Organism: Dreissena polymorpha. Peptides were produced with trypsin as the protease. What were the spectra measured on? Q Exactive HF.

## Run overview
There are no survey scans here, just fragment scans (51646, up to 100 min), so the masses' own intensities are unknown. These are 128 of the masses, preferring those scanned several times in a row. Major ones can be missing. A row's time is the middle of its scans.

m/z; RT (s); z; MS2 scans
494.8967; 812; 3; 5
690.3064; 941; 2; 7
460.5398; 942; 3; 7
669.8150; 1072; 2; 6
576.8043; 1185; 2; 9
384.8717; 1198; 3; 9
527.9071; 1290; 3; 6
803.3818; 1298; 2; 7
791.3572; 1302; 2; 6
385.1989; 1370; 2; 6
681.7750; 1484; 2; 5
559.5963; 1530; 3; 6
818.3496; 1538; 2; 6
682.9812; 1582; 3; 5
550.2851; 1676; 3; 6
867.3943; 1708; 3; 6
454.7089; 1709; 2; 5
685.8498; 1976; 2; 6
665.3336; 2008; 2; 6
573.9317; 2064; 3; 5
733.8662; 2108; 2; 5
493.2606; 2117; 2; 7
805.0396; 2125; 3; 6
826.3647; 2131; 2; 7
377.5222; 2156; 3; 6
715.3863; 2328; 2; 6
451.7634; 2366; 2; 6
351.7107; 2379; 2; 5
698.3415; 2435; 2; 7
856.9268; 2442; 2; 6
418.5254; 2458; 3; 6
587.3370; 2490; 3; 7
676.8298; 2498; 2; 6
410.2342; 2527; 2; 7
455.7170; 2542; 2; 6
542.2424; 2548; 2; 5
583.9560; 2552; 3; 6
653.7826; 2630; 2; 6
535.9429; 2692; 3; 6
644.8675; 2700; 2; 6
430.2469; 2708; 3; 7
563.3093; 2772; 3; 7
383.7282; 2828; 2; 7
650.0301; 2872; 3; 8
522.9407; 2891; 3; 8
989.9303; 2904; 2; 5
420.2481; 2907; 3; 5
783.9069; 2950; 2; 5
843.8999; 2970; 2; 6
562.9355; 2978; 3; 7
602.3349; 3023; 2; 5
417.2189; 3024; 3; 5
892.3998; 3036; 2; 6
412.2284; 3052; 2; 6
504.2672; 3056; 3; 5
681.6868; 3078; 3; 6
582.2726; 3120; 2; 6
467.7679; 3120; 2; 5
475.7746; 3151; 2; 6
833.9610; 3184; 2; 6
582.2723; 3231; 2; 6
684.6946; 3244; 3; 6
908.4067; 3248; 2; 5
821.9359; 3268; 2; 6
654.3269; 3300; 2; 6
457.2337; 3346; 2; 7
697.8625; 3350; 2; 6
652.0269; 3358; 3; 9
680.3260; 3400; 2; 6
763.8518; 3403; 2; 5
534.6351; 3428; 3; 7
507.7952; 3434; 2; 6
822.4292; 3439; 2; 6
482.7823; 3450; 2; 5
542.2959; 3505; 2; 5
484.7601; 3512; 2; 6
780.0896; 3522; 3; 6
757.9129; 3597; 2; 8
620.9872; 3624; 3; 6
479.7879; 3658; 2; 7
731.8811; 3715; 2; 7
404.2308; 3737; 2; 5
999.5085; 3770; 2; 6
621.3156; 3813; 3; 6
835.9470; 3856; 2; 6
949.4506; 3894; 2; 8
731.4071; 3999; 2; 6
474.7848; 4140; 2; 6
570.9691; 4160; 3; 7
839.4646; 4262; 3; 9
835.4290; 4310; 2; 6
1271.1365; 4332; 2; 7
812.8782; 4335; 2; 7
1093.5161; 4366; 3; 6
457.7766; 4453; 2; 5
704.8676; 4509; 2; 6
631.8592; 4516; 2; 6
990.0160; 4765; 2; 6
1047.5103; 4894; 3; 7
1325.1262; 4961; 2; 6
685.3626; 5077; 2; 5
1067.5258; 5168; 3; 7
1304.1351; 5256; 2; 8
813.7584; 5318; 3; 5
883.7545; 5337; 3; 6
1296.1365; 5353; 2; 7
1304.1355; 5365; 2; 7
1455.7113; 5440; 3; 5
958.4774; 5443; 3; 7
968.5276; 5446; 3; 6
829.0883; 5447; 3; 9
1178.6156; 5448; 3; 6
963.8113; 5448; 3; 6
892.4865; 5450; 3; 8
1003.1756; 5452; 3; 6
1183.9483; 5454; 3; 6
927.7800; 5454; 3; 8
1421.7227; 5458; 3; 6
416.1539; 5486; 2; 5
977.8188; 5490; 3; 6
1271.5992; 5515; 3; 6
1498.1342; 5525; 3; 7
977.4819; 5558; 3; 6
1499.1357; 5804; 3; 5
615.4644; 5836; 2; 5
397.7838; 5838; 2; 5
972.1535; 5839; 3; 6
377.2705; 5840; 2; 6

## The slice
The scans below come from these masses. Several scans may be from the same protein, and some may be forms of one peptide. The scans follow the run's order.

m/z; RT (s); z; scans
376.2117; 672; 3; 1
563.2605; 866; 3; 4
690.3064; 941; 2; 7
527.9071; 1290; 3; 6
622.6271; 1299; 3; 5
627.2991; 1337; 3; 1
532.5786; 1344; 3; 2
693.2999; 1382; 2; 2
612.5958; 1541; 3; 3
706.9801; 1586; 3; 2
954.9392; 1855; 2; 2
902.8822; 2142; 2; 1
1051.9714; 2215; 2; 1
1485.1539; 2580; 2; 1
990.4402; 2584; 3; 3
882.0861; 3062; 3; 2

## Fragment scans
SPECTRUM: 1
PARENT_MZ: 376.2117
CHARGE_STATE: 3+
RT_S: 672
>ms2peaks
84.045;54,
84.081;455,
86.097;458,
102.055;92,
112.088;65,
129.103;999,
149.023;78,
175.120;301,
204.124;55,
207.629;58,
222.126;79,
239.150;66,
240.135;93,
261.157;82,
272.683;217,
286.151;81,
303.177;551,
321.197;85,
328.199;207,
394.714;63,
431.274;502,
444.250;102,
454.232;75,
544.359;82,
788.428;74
Annotated peaks:
* 175.120 = y1 +R
* 303.177 = y2 +Q
* 431.274 = y3 +K
* 544.359 = y4 +L
* 272.683 = y4^2+
* 788.428 = y6 +DE
* 394.714 = y6^2+
* 444.250 = y7^2+ +V
* 240.135 = b2 +(-17.03)-QK
* 454.232 = b4 +VD
* 286.151 = y2-NH3
* 207.629 = y3-NH3^2+
* 328.199 = y5-H2O^2+
* 222.126 = b2-H2O
* 321.197 = b3-H2O
* 84.045 = a1
* 84.081 = Imm-K-NH3
* 86.097 = Imm-L/I
* 102.055 = Imm-E
* 112.088 = Imm-R-NH3
Plausible peptides: {"(-17.03)-QKVDELKQR": "high, 99%"}
From: Superoxide dismutase copper/zinc binding domain-containing protein (DPMN_117744, A0A9D4JL19)

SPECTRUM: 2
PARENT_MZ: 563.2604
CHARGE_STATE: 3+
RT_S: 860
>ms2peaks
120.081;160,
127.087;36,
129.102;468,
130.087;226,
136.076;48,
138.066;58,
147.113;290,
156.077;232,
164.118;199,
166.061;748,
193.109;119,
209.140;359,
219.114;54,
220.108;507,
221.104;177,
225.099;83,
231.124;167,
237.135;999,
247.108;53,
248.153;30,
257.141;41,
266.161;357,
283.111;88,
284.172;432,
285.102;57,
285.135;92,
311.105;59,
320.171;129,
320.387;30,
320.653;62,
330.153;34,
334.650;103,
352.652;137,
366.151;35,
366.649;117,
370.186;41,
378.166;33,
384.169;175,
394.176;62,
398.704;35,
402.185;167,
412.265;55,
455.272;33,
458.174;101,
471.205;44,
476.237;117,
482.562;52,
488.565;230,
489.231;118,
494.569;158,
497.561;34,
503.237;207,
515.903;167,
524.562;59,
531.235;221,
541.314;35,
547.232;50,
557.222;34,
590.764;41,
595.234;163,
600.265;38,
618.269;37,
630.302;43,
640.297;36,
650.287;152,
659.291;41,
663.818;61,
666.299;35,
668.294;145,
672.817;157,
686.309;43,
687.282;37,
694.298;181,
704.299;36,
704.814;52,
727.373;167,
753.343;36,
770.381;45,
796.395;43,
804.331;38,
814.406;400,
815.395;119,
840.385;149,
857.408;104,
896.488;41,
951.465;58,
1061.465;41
Annotated peaks: none
Plausible peptides: unassigned

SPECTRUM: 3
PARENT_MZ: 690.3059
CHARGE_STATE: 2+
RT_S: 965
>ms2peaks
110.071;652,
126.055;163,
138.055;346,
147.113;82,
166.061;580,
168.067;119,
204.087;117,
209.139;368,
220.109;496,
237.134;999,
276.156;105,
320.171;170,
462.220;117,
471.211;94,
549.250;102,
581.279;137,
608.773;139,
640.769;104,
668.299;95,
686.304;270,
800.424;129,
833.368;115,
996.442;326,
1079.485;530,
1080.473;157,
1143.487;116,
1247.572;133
Annotated peaks:
* 147.113 = y1 +K
* 276.156 = y2 +E
* 462.220 = y4 +GE
* 549.250 = y5 +S
* 686.304 = y6 +H
* 833.368 = y7 +F
* 996.442 = y8 +Y
* 1143.487 = y9 +M(+15.99)
* 640.769 = y10^2+ +H
* 237.134 = b2 +VH
* 668.299 = y6-H2O
* 1079.485 = y9-CH4SO
* 608.773 = y10-CH4SO^2+
* 320.171 = b3-CH4SO
* 209.139 = a2
* 110.071 = Imm-H
Plausible peptides: {"VHM(+15.99)YFHSGEEK": "high, 99%"}
From: Superoxide dismutase copper/zinc binding domain-containing protein (DPMN_117744, A0A9D4JL19)

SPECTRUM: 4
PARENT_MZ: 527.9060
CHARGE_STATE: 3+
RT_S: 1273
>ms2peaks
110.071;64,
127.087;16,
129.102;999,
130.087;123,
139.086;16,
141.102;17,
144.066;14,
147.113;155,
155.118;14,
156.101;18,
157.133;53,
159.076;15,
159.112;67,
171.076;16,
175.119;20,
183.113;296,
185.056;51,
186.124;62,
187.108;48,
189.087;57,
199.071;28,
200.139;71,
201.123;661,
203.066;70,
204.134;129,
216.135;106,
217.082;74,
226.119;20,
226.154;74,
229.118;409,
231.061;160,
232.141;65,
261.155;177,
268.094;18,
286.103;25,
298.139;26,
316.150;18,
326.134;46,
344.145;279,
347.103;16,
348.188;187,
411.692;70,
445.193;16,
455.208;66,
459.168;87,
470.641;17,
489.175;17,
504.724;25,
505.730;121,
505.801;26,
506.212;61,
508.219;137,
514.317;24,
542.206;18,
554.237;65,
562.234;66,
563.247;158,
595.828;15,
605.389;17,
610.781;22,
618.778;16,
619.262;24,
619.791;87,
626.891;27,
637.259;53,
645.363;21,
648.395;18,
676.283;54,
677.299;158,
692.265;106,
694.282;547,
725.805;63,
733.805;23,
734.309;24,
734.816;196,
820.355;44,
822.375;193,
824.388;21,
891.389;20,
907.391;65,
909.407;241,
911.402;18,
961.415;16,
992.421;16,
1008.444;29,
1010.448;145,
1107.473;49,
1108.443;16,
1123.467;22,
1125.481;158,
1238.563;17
Annotated peaks:
* 147.113 = y1 +K
* 204.134 = y2 +G
* 261.155 = y3 +G
* 348.188 = y4 +S
* 508.219 = y5 +C(+57.02)
* 637.259 = y6 +E
* 694.282 = y7 +G
* 822.375 = y8 +K
* 411.692 = y8^2+
* 909.407 = y9 +S
* 455.208 = y9^2+
* 1010.448 = y10 +T
* 505.730 = y10^2+
* 1125.481 = y11 +D
* 563.247 = y11^2+
* 1238.563 = y12 +L
* 619.791 = y12^2+
* 677.299 = y13^2+ +D
* 734.816 = y14^2+ +D
* 229.118 = b2 +LD
* 344.145 = b3 +D
* 129.102 = y1-H2O
* 130.087 = y1-NH3
* 186.124 = y2-H2O
* 187.108 = y2-NH3
* 891.389 = y9-H2O
* 1107.473 = y11-H2O
* 1108.443 = y11-NH3
* 610.781 = y12-H2O^2+
* 725.805 = y14-H2O^2+
* 326.134 = b3-H2O
* 201.123 = a2
* 316.150 = a3
* 171.076 = internal TS-H2O
* 189.087 = internal TS
* 199.071 = internal DT-H2O
* 203.066 = internal DD-CO
* 216.135 = internal SK
* 217.082 = internal DT
* 231.061 = internal DD
* 347.103 = internal GEC(+57.02)
* 445.193 = internal DLDT
* 459.168 = internal DDLD
Plausible peptides: {"LDDLDTSKGEC(+57.02)SGGK": "high, 99%"}
From: Superoxide dismutase copper/zinc binding domain-containing protein (DPMN_117744, A0A9D4JL19)

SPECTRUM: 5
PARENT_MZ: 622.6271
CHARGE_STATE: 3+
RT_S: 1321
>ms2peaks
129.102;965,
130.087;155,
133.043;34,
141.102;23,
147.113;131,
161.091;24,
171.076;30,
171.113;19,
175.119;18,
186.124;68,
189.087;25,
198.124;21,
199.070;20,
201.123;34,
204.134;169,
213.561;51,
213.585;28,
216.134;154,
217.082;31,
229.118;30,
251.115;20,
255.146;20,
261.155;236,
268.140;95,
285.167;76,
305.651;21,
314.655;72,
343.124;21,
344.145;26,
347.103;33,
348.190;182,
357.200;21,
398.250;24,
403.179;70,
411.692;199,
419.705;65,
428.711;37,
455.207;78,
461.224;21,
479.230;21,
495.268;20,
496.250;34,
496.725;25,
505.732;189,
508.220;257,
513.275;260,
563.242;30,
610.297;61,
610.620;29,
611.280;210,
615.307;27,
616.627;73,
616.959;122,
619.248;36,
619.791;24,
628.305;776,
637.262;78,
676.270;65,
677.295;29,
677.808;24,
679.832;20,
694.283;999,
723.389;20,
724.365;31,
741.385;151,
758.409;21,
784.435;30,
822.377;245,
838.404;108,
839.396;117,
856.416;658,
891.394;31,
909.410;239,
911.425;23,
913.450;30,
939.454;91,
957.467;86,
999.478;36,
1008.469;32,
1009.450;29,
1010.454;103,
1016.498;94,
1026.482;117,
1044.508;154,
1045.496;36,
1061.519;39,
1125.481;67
Against scan 4, this peptide measures about 284.16 Da heavier. The peaks in common include scan 4's y9, y9^2+, y10, y10^2+, y11, y11^2+, y12^2+ and y13^2+. Moved by the same mass: scan 4's b2 to 513.275 (b4 here), b3 to 628.305 (b5 here).
Annotated peaks:
* 147.113 = y1 +K
* 204.134 = y2 +G
* 261.155 = y3 +G
* 348.190 = y4 +S
* 508.220 = y5 +C(+57.02)
* 637.262 = y6 +E
* 694.283 = y7 +G
* 822.377 = y8 +K
* 411.692 = y8^2+
* 909.410 = y9 +S
* 455.207 = y9^2+
* 1010.454 = y10 +T
* 505.732 = y10^2+
* 1125.481 = y11 +D
* 563.242 = y11^2+
* 619.791 = y12^2+ +L
* 677.295 = y13^2+ +D
* 285.167 = b2 +QR
* 398.250 = b3 +L
* 513.275 = b4 +D
* 628.305 = b5 +D
* 314.655 = b5^2+
* 741.385 = b6 +L
* 856.416 = b7 +D
* 428.711 = b7^2+
* 957.467 = b8 +T
* 479.230 = b8^2+
* 1044.508 = b9 +S
* 615.307 = b11^2+ +KG
* 679.832 = b12^2+ +E
* 129.102 = y1-H2O
* 130.087 = y1-NH3
* 186.124 = y2-H2O
* 619.248 = y6-H2O
* 676.270 = y7-H2O
* 403.179 = y8-NH3^2+
* 891.394 = y9-H2O
* 496.725 = y10-H2O^2+
* 268.140 = b2-NH3
* 495.268 = b4-H2O
* 496.250 = b4-NH3
* 610.297 = b5-H2O
* 611.280 = b5-NH3
* 305.651 = b5-H2O^2+
* 724.365 = b6-NH3
* 838.404 = b7-H2O
* 839.396 = b7-NH3
* 419.705 = b7-H2O^2+
* 939.454 = b8-H2O
* 1026.482 = b9-H2O
* 1016.498 = a9
* 616.627 = parent-H2O^3+
* 616.959 = parent-NH3^3+
* 161.091 = internal TS-CO
* 171.076 = internal TS-H2O
* 189.087 = internal TS
* 198.124 = internal SK-H2O
* 199.070 = internal DT-H2O
* 201.123 = internal LD-CO
* 216.134 = internal SK
* 217.082 = internal DT
* 229.118 = internal LD
* 344.145 = internal LDD
* 347.103 = internal GEC(+57.02)
* 133.043 = Imm-C(cam)
Plausible peptides: {"QRLDDLDTSKGEC(+57.02)SGGK": "high, 99%"}
From: Superoxide dismutase copper/zinc binding domain-containing protein (DPMN_117744, A0A9D4JL19)

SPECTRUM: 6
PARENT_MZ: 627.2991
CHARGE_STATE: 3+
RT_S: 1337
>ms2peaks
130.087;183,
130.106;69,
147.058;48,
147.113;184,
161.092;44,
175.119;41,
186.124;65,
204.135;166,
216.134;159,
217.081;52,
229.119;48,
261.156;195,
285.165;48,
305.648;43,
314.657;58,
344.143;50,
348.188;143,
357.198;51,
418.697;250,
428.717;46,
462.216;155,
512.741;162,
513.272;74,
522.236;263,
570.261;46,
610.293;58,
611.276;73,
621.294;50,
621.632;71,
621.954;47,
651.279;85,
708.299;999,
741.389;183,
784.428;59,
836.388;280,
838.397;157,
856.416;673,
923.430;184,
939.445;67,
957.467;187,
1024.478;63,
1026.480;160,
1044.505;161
Against scan 5, this peptide measures about 14.02 Da heavier. The peaks in common include scan 5's b7, b7^2+, b8, b9, y1, y2, y3 and y4. Shifted by that mass, divided by the ion's charge: scan 5's y5 to 522.236, y6 to 651.279, y7 to 708.299, y8 to 836.388, y8^2+ to 418.697.
Annotated peaks:
* 147.113 = y1 +K
* 204.135 = y2 +G
* 261.156 = y3 +G
* 348.188 = y4 +S
* 522.236 = y5 +C(+71.04)
* 651.279 = y6 +E
* 708.299 = y7 +G
* 836.388 = y8 +K
* 418.697 = y8^2+
* 923.430 = y9 +S
* 462.216 = y9^2+
* 1024.478 = y10 +T
* 512.741 = y10^2+
* 570.261 = y11^2+ +D
* 285.165 = b2 +QR
* 513.272 = b4 +LD
* 314.657 = b5^2+ +D
* 741.389 = b6 +L
* 856.416 = b7 +D
* 428.717 = b7^2+
* 957.467 = b8 +T
* 1044.505 = b9 +S
* 130.087 = y1-NH3
* 186.124 = y2-H2O
* 610.293 = b5-H2O
* 611.276 = b5-NH3
* 305.648 = b5-H2O^2+
* 838.397 = b7-H2O
* 939.445 = b8-H2O
* 1026.480 = b9-H2O
* 621.294 = parent-H2O^3+
* 621.632 = parent-NH3^3+
* 216.134 = internal SK
* 217.081 = internal DT
* 229.119 = internal LD
* 344.143 = internal LDD
Plausible peptides: {"QRLDDLDTSKGEC(+71.04)SGGK": "fairly high, 90%"}
From: Superoxide dismutase copper/zinc binding domain-containing protein (DPMN_117744, A0A9D4JL19)

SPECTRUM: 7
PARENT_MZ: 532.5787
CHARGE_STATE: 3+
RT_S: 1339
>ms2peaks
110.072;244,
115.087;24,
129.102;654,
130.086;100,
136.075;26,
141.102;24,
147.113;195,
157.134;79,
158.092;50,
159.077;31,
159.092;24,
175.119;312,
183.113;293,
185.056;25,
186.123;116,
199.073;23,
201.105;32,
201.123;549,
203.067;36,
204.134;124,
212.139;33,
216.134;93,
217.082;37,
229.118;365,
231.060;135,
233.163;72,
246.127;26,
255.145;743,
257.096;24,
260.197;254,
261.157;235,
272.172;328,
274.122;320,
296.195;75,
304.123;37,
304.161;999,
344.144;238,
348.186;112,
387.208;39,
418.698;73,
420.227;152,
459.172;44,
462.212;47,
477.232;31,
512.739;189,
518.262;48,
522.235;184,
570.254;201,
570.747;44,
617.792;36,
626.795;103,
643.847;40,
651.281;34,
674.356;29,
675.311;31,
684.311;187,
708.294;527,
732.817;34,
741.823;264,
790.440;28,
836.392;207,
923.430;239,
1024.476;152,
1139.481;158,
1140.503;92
Relative to scan 4, this peptide measures about 14.02 Da heavier. The peaks in common include that scan's b2, b3, y1, y2, y3 and y4. Shifted by that mass, divided by the ion's charge: scan 4's y5 to 522.235, y6 to 651.281, y7 to 708.294, y8 to 836.392, y8^2+ to 418.698.
Annotated peaks:
* 147.113 = y1 +K
* 204.134 = y2 +G
* 261.157 = y3 +G
* 348.186 = y4 +S
* 522.235 = y5 +C(+71.04)
* 651.281 = y6 +E
* 708.294 = y7 +G
* 836.392 = y8 +K
* 418.698 = y8^2+
* 923.430 = y9 +S
* 462.212 = y9^2+
* 1024.476 = y10 +T
* 512.739 = y10^2+
* 1139.481 = y11 +D
* 570.254 = y11^2+
* 626.795 = y12^2+ +L
* 684.311 = y13^2+ +D
* 741.823 = y14^2+ +D
* 229.118 = b2 +LD
* 344.144 = b3 +D
* 129.102 = y1-H2O
* 130.086 = y1-NH3
* 186.123 = y2-H2O
* 617.792 = y12-H2O^2+
* 675.311 = y13-H2O^2+
* 732.817 = y14-H2O^2+
* 201.123 = a2
* 199.073 = internal DT-H2O
* 203.067 = internal DD-CO
* 216.134 = internal SK
* 217.082 = internal DT
* 231.060 = internal DD
* 459.172 = internal DDLD
Plausible peptides: {"LDDLDTSKGEC(+71.04)SGGK": "fairly high, 90%"}
From: Superoxide dismutase copper/zinc binding domain-containing protein (DPMN_117744, A0A9D4JL19)

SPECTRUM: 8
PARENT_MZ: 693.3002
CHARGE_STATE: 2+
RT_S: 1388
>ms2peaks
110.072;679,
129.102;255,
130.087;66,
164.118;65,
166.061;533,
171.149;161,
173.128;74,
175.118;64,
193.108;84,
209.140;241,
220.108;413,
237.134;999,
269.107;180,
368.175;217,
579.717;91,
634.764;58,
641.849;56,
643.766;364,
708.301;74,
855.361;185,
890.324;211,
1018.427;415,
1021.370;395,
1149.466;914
Compared with scan 3, this peptide measures about 5.99 Da heavier. The peaks in common include scan 3's b2. Shifted by that mass, divided by the ion's charge: that scan's y9 to 1149.466, y10^2+ to 643.766.
Annotated peaks:
* 855.361 = y7
* 1018.427 = y8 +Y
* 1149.466 = y9 +M
* 643.766 = y10^2+ +H
* 237.134 = b2 +VH
* 368.175 = b3 +M
* 129.102 = y1-H2O
* 130.087 = y1-NH3
* 634.764 = y10-H2O^2+
* 209.140 = a2
* 269.107 = internal HM
* 110.072 = Imm-H
Plausible peptides: {"VHMYFHSGEEK with a sodium ion in place of a proton (+21.982 Da); the site is not settled": "fairly high, 90%"}
From: Superoxide dismutase copper/zinc binding domain-containing protein (DPMN_117744, A0A9D4JL19)

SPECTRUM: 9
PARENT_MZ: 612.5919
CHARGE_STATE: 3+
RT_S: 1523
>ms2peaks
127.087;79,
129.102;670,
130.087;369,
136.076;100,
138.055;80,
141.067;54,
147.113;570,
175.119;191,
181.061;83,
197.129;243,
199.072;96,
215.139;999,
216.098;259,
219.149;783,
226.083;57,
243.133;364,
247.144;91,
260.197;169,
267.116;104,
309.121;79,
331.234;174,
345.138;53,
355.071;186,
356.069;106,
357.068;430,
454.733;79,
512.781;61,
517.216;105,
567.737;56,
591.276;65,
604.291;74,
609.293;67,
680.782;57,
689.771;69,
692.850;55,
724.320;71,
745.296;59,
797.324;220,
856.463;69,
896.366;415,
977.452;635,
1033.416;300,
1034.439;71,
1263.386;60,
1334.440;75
Annotated peaks:
* 147.113 = y1 +K
* 260.197 = y2 +L
* 331.234 = y3 +A
* 609.293 = y5 +M(+31.99)D
* 724.320 = y6 +D
* 896.366 = y8 +GD
* 1033.416 = y9 +H
* 517.216 = y9^2+
* 567.737 = y10^2+ +T
* 689.771 = y12^2+ +ED
* 797.324 = y14^2+ +SQ
* 243.133 = b2 +LE
* 129.102 = y1-H2O
* 130.087 = y1-NH3
* 591.276 = y5-H2O
* 745.296 = y13-NH3^2+
* 215.139 = a2
* 216.098 = internal SQ
* 345.138 = internal ESQ
Plausible peptides: {"LESQEDTHGDDM(+31.99)DALK": "fairly high, 85%"}
From: Superoxide dismutase copper/zinc binding domain-containing protein (DPMN_117744, A0A9D4JL19)

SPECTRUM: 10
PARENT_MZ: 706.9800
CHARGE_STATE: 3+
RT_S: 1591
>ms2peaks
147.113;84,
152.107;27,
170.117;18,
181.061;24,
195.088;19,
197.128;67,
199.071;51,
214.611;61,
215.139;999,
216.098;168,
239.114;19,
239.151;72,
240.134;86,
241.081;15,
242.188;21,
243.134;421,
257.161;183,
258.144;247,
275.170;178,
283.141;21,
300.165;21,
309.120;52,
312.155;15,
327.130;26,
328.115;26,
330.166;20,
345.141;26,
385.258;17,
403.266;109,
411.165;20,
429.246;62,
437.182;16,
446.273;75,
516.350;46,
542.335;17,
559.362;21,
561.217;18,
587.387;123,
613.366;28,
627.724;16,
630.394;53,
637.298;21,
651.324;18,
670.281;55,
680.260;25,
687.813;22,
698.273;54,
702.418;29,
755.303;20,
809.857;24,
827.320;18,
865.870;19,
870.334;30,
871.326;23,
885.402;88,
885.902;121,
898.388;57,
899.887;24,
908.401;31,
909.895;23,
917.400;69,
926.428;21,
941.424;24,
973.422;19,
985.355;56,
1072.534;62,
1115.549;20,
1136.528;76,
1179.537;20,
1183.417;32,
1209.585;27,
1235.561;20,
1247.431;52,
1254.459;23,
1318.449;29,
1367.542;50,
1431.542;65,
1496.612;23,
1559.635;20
Annotated peaks: none
Plausible peptides: not identified

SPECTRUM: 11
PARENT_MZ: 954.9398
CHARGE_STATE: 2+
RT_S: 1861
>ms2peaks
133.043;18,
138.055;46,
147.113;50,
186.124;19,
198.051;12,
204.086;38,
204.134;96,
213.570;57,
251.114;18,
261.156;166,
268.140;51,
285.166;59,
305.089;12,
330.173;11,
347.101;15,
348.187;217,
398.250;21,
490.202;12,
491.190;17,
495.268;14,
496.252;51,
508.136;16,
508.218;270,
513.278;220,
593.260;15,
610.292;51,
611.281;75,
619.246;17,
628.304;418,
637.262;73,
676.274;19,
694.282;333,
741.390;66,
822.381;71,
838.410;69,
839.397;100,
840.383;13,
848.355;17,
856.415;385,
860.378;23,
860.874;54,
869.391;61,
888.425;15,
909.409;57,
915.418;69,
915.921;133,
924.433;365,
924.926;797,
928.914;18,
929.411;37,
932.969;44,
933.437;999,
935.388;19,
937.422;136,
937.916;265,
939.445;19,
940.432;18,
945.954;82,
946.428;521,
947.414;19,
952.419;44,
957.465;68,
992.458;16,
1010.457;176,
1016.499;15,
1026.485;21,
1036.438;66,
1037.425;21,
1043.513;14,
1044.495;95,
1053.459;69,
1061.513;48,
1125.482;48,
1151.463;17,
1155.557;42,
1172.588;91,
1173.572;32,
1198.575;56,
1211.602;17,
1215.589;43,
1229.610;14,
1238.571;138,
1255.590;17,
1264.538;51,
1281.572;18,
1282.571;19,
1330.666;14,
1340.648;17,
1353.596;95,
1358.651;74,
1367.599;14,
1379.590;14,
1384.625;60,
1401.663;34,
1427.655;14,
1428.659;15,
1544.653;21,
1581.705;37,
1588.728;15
Against scan 5, this peptide measures about 43.01 Da heavier. The peaks in common include scan 5's b9, y1, y2, y3, y4, y5, y6 and y7. Moved by the same mass: scan 5's y9 to 952.419, y10 to 1053.459.
Annotated peaks:
* 147.113 = y1 +K
* 204.134 = y2 +G
* 261.156 = y3 +G
* 348.187 = y4 +S
* 508.218 = y5 +C(+57.02)
* 637.262 = y6 +E
* 694.282 = y7 +G
* 952.419 = y9 +SK(+43.01)
* 1053.459 = y10 +T
* 1281.572 = y12 +LD
* 285.166 = b2 +QR
* 398.250 = b3 +L
* 513.278 = b4 +D
* 628.304 = b5 +D
* 741.390 = b6 +L
* 856.415 = b7 +D
* 957.465 = b8 +T
* 1044.495 = b9 +S
* 1215.589 = b10 +K(+43.01)
* 1401.663 = b12 +GE
* 186.124 = y2-H2O
* 330.173 = y4-H2O
* 490.202 = y5-H2O
* 491.190 = y5-NH3
* 619.246 = y6-H2O
* 676.274 = y7-H2O
* 848.355 = y8-NH3
* 935.388 = y9-NH3
* 1036.438 = y10-NH3
* 1151.463 = y11-NH3
* 1264.538 = y12-NH3
* 268.140 = b2-NH3
* 495.268 = b4-H2O
* 496.252 = b4-NH3
* 610.292 = b5-H2O
* 611.281 = b5-NH3
* 838.410 = b7-H2O
* 839.397 = b7-NH3
* 939.445 = b8-H2O
* 940.432 = b8-NH3
* 1026.485 = b9-H2O
* 1198.575 = b10-NH3
* 1255.590 = b11-NH3
* 1384.625 = b12-NH3
* 1544.653 = b13-NH3
* 1016.499 = a9
* 946.428 = parent-NH3^2+
* 305.089 = internal C(+57.02)SG
* 347.101 = internal GEC(+57.02)
* 133.043 = Imm-C(cam)
* 1282.571 = y12 M+1
Plausible peptides: {"QRLDDLDTSK(+43.01)GEC(+57.02)SGGK": "fairly high, 90%"}
From: Superoxide dismutase copper/zinc binding domain-containing protein (DPMN_117744, A0A9D4JL19)

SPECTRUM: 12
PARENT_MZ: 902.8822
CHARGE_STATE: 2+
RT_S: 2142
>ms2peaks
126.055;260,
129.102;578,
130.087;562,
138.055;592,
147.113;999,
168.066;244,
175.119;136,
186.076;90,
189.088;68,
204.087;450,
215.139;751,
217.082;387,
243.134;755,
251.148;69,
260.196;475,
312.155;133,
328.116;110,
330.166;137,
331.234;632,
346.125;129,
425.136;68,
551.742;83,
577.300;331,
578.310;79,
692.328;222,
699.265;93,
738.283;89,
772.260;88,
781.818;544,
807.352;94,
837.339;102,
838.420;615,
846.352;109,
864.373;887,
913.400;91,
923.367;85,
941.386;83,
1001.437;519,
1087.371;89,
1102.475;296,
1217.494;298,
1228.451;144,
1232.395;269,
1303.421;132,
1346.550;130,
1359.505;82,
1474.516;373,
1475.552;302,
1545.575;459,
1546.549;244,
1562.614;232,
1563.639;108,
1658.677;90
Relative to scan 9, this peptide measures about 31.00 Da lighter. Recurring here: scan 9's b2, y1, y2 and y3. Moved by the same mass, divided by the ion's charge: scan 9's y14^2+ to 781.818.
Annotated peaks:
* 147.113 = y1 +K
* 260.196 = y2 +L
* 331.234 = y3 +A
* 577.300 = y5 +MD
* 692.328 = y6 +D
* 807.352 = y7 +D
* 864.373 = y8 +G
* 1001.437 = y9 +H
* 1102.475 = y10 +T
* 551.742 = y10^2+
* 1217.494 = y11 +D
* 1346.550 = y12 +E
* 1562.614 = y14 +SQ(+0.98)
* 781.818 = y14^2+
* 846.352 = y15^2+ +E
* 243.134 = b2 +LE
* 330.166 = b3 +S
* 941.386 = b8
* 1228.451 = b11 +GDD
* 1359.505 = b12 +M
* 1474.516 = b13 +D
* 1545.575 = b14 +A
* 1658.677 = b15 +L
* 129.102 = y1-H2O
* 130.087 = y1-NH3
* 837.339 = y15-H2O^2+
* 312.155 = b3-H2O
* 923.367 = b8-H2O
* 215.139 = a2
* 189.088 = internal ES-CO
* 217.082 = internal ES
* 328.116 = internal ESQ(+0.98)-H2O
* 346.125 = internal ESQ(+0.98)
Plausible peptides: {"LESQ(+0.98)EDTHGDDMDALK": "high, 99%"}
From: Superoxide dismutase copper/zinc binding domain-containing protein (DPMN_117744, A0A9D4JL19)

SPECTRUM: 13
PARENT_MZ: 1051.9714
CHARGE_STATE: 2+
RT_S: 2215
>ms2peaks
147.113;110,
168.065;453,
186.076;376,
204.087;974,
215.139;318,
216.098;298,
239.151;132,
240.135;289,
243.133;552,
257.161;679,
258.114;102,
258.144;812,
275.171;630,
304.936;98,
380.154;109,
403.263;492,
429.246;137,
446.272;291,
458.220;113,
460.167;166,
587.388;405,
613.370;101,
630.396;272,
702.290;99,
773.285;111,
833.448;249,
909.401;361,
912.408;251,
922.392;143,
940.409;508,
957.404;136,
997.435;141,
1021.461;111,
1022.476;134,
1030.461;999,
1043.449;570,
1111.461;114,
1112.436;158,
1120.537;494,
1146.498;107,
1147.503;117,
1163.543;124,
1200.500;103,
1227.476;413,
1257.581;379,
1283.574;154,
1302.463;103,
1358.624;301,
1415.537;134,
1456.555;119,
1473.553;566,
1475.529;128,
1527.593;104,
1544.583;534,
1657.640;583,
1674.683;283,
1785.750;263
Against scan 9, the neutral mass is about 267.17 Da heavier. Recurring here: that scan's b2 and y1. Moved by the same mass: that scan's y8 to 1163.543 (y10 here).
Annotated peaks:
* 147.113 = y1 +K
* 275.171 = y2 +Q
* 446.272 = y3 +K(+43.01)
* 630.396 = y5 +AL
* 1163.543 = y10
* 243.133 = b2 +LE
* 458.220 = b4 +SQ
* 702.290 = b6 +ED
* 940.409 = b8 +TH
* 997.435 = b9 +G
* 1112.436 = b10 +D
* 1227.476 = b11 +D
* 1473.553 = b13 +MD
* 1544.583 = b14 +A
* 1657.640 = b15 +L
* 257.161 = y2-H2O
* 258.144 = y2-NH3
* 429.246 = y3-NH3
* 613.370 = y5-NH3
* 1146.498 = y10-NH3
* 1283.574 = y11-NH3
* 922.392 = b8-H2O
* 215.139 = a2
* 912.408 = a8
* 1043.449 = parent-NH3^2+
* 216.098 = internal SQ
* 460.167 = internal SQED
* 1147.503 = y10-NH3 M+1
Plausible peptides: {"LESQEDTHGDDMDALK(+43.01)QK": "fairly high, 90%"}
From: Superoxide dismutase copper/zinc binding domain-containing protein (DPMN_117744, A0A9D4JL19)

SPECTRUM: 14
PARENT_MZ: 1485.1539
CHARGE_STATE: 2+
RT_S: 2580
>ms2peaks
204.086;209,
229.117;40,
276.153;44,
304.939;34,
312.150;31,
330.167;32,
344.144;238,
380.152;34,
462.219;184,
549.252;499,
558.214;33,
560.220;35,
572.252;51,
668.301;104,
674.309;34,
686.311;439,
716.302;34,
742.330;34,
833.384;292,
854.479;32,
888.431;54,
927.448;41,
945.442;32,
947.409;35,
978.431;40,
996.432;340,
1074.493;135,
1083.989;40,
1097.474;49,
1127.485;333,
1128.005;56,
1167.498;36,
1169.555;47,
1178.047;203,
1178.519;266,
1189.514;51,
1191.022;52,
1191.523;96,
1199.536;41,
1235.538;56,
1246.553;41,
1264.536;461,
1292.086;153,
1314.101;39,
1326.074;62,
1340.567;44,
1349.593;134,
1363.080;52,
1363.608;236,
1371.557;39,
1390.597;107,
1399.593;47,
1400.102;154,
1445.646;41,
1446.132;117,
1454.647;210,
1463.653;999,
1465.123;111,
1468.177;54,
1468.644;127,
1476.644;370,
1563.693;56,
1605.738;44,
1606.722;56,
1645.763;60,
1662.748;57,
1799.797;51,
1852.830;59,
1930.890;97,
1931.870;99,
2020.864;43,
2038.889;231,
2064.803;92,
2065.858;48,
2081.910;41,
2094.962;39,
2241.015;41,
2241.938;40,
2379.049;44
Relative to scan 4, this peptide measures about 1387.60 Da heavier. Recurring here: scan 4's b2 and b3. Moved by the same mass, divided by the ion's charge: that scan's y7 to 2081.910 (y18 here), y10^2+ to 1199.536 (y21^2+ here).
Annotated peaks:
* 276.153 = y2 +EK
* 462.219 = y4 +GE
* 549.252 = y5 +S
* 686.311 = y6 +H
* 833.384 = y7 +F
* 996.432 = y8 +Y
* 1127.485 = y9 +M
* 1264.536 = y10 +H
* 1363.608 = y11 +V
* 2081.910 = y18
* 1199.536 = y21^2+ +TSK
* 229.117 = b2 +LD
* 344.144 = b3 +D
* 572.252 = b5 +LD
* 888.431 = b8 +TSK
* 945.442 = b9 +G
* 1074.493 = b10 +E
* 1606.722 = b15
* 668.301 = y6-H2O
* 978.431 = y8-H2O
* 1246.553 = y10-H2O
* 1191.022 = y21-NH3^2+
* 742.330 = b7-H2O
* 927.448 = b9-H2O
* 1476.644 = parent-NH3^2+
* 330.167 = internal LDT
* 1191.523 = y21-NH3^2+ M+1
Plausible peptides: {"LDDLDTSKGEC(+57.02)SGGK(+43.01)VHMYFHSGEEK": "low, 55%", "LDDLDTSK(+43.01)GEC(+57.02)SGGKVHMYFHSGEEK": "very low, 25%"}
From: Superoxide dismutase copper/zinc binding domain-containing protein (DPMN_117744, A0A9D4JL19), if the peptide is right

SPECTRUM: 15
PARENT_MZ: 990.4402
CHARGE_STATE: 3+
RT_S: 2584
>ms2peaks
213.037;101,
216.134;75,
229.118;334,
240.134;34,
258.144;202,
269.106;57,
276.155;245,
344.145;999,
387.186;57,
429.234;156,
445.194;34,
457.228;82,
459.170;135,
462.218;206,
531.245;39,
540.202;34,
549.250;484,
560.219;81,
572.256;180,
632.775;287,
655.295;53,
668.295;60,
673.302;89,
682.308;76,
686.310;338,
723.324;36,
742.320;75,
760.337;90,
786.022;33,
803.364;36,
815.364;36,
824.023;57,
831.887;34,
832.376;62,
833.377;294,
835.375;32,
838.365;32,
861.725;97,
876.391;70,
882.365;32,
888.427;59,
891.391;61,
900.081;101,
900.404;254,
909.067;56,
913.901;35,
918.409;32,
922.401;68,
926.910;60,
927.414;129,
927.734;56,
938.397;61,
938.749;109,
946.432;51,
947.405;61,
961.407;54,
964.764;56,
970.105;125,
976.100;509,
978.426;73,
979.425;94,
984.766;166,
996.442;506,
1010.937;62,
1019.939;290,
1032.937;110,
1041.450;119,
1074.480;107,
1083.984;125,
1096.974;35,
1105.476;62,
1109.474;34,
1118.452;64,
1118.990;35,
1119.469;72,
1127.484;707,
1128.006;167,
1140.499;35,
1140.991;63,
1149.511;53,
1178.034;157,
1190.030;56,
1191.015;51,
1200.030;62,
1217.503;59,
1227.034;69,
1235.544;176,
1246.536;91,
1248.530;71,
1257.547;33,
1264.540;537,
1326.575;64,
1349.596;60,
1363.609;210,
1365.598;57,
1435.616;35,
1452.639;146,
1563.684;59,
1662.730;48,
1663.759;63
Annotated peaks: none
Plausible peptides: unknown

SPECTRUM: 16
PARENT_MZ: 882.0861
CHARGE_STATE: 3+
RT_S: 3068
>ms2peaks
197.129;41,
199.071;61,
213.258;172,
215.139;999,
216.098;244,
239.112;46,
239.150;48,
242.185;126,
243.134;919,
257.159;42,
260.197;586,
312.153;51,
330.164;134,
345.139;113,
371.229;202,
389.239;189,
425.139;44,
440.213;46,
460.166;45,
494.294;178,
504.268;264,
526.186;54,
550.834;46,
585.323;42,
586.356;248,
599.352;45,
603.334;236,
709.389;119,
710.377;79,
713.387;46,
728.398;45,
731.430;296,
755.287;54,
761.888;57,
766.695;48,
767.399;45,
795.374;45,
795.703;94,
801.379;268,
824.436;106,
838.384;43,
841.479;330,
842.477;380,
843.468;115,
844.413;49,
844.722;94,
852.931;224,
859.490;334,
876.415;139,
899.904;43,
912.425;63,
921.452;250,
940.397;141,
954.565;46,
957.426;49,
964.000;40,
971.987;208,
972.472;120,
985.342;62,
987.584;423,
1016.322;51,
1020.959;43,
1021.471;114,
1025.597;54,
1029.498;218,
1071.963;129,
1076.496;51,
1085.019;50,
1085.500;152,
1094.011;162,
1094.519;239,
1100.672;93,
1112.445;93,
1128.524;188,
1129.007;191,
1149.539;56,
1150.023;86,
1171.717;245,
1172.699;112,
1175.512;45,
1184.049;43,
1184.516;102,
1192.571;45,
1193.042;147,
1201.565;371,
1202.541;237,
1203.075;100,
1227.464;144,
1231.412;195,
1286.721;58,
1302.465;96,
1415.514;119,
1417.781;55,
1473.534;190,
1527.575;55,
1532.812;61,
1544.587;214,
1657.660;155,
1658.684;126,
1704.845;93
Against scan 13, the neutral mass is about 541.31 Da heavier. The peaks in common include that scan's b2, b8, b10, b11, b13, b14 and b15. Moved by the same mass: scan 13's y3 to 987.584 (y8 here), y5 to 1171.717 (y10 here), y10 to 1704.845 (y15 here).
Annotated peaks:
* 260.197 = y2 +LK
* 389.239 = y3 +E
* 504.268 = y4 +D
* 603.334 = y5 +V
* 731.430 = y6 +K
* 859.490 = y7 +Q
* 987.584 = y8 +K
* 494.294 = y8^2+
* 1100.672 = y9 +L
* 550.834 = y9^2+
* 1171.717 = y10 +A
* 586.356 = y10^2+
* 1286.721 = y11 +D
* 1417.781 = y12 +M
* 709.389 = y12^2+
* 1532.812 = y13 +D
* 1704.845 = y15 +GD
* 852.931 = y15^2+
* 921.452 = y16^2+ +H
* 971.987 = y17^2+ +T
* 1029.498 = y18^2+ +D
* 1094.011 = y19^2+ +E
* 1201.565 = y21^2+ +SQ
* 801.379 = y21^3+
* 243.134 = b2 +LE
* 330.164 = b3 +S
* 940.397 = b8
* 1112.445 = b10 +GD
* 1227.464 = b11 +D
* 1473.534 = b13 +MD
* 1544.587 = b14 +A
* 1657.660 = b15 +L
* 957.426 = b17^2+ +KQ
* 1021.471 = b18^2+ +K
* 1128.524 = b20^2+ +VD
* 1193.042 = b21^2+ +E
* 242.185 = y2-H2O
* 371.229 = y3-H2O
* 585.323 = y5-H2O
* 841.479 = y7-H2O
* 842.477 = y7-NH3
* 844.413 = y15-NH3^2+
* 1085.019 = y19-H2O^2+
* 1085.500 = y19-NH3^2+
* 1149.539 = y20-NH3^2+
* 1192.571 = y21-H2O^2+
* 312.153 = b3-H2O
* 440.213 = b4-H2O
* 1527.575 = b14-NH3
* 1184.516 = b21-NH3^2+
* 215.139 = a2
* 876.415 = parent-NH3^3+
* 216.098 = internal SQ
* 239.112 = internal TH
* 257.159 = internal KQ
* 345.139 = internal ESQ
* 425.139 = internal HGDD
* 460.166 = internal SQED
* 1094.519 = y19^2+ M+1
Plausible peptides: {"LESQEDTHGDDMDALKQKVDELK": "high, 99%"}
From: Superoxide dismutase copper/zinc binding domain-containing protein (DPMN_117744, A0A9D4JL19)

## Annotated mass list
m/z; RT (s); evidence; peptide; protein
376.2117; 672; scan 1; (-17.03)-QKVDELKQR; Superoxide dismutase copper/zinc binding domain-containing protein (A0A9D4JL19)
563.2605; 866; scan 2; not assigned; -
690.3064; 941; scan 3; VHM(+15.99)YFHSGEEK; Superoxide dismutase copper/zinc binding domain-containing protein (A0A9D4JL19)
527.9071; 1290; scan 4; LDDLDTSKGEC(+57.02)SGGK; Superoxide dismutase copper/zinc binding domain-containing protein (A0A9D4JL19)
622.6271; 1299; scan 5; QRLDDLDTSKGEC(+57.02)SGGK; Superoxide dismutase copper/zinc binding domain-containing protein (A0A9D4JL19)
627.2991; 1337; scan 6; QRLDDLDTSKGEC(+71.04)SGGK; Superoxide dismutase copper/zinc binding domain-containing protein (A0A9D4JL19)
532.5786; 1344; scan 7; LDDLDTSKGEC(+71.04)SGGK; Superoxide dismutase copper/zinc binding domain-containing protein (A0A9D4JL19)
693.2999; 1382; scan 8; VHMYFHSGEEK with a sodium ion in place of a proton (+21.982 Da); the site is not settled; Superoxide dismutase copper/zinc binding domain-containing protein (A0A9D4JL19)
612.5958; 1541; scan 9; LESQEDTHGDDM(+31.99)DALK; Superoxide dismutase copper/zinc binding domain-containing protein (A0A9D4JL19)
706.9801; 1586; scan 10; not assigned; -
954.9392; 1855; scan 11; QRLDDLDTSK(+43.01)GEC(+57.02)SGGK; Superoxide dismutase copper/zinc binding domain-containing protein (A0A9D4JL19)
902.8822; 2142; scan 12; LESQ(+0.98)EDTHGDDMDALK; Superoxide dismutase copper/zinc binding domain-containing protein (A0A9D4JL19)
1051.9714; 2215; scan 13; LESQEDTHGDDMDALK(+43.01)QK; Superoxide dismutase copper/zinc binding domain-containing protein (A0A9D4JL19)
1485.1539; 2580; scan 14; LDDLDTSKGEC(+57.02)SGGK(+43.01)VHMYFHSGEEK (uncertain); Superoxide dismutase copper/zinc binding domain-containing protein (A0A9D4JL19), if the peptide is right
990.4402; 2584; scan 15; not assigned; -
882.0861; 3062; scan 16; LESQEDTHGDDMDALKQKVDELK; Superoxide dismutase copper/zinc binding domain-containing protein (A0A9D4JL19)

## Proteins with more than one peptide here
- Scans 1, 3, 4, 5, 6, 7, 8, 9, 11, 12, 13 and 16: 7 peptides of Superoxide dismutase copper/zinc binding domain-containing protein (DPMN_117744, A0A9D4JL19). These scans cover residues 38-88 of its 268 residues. Scan 14 may belong here too.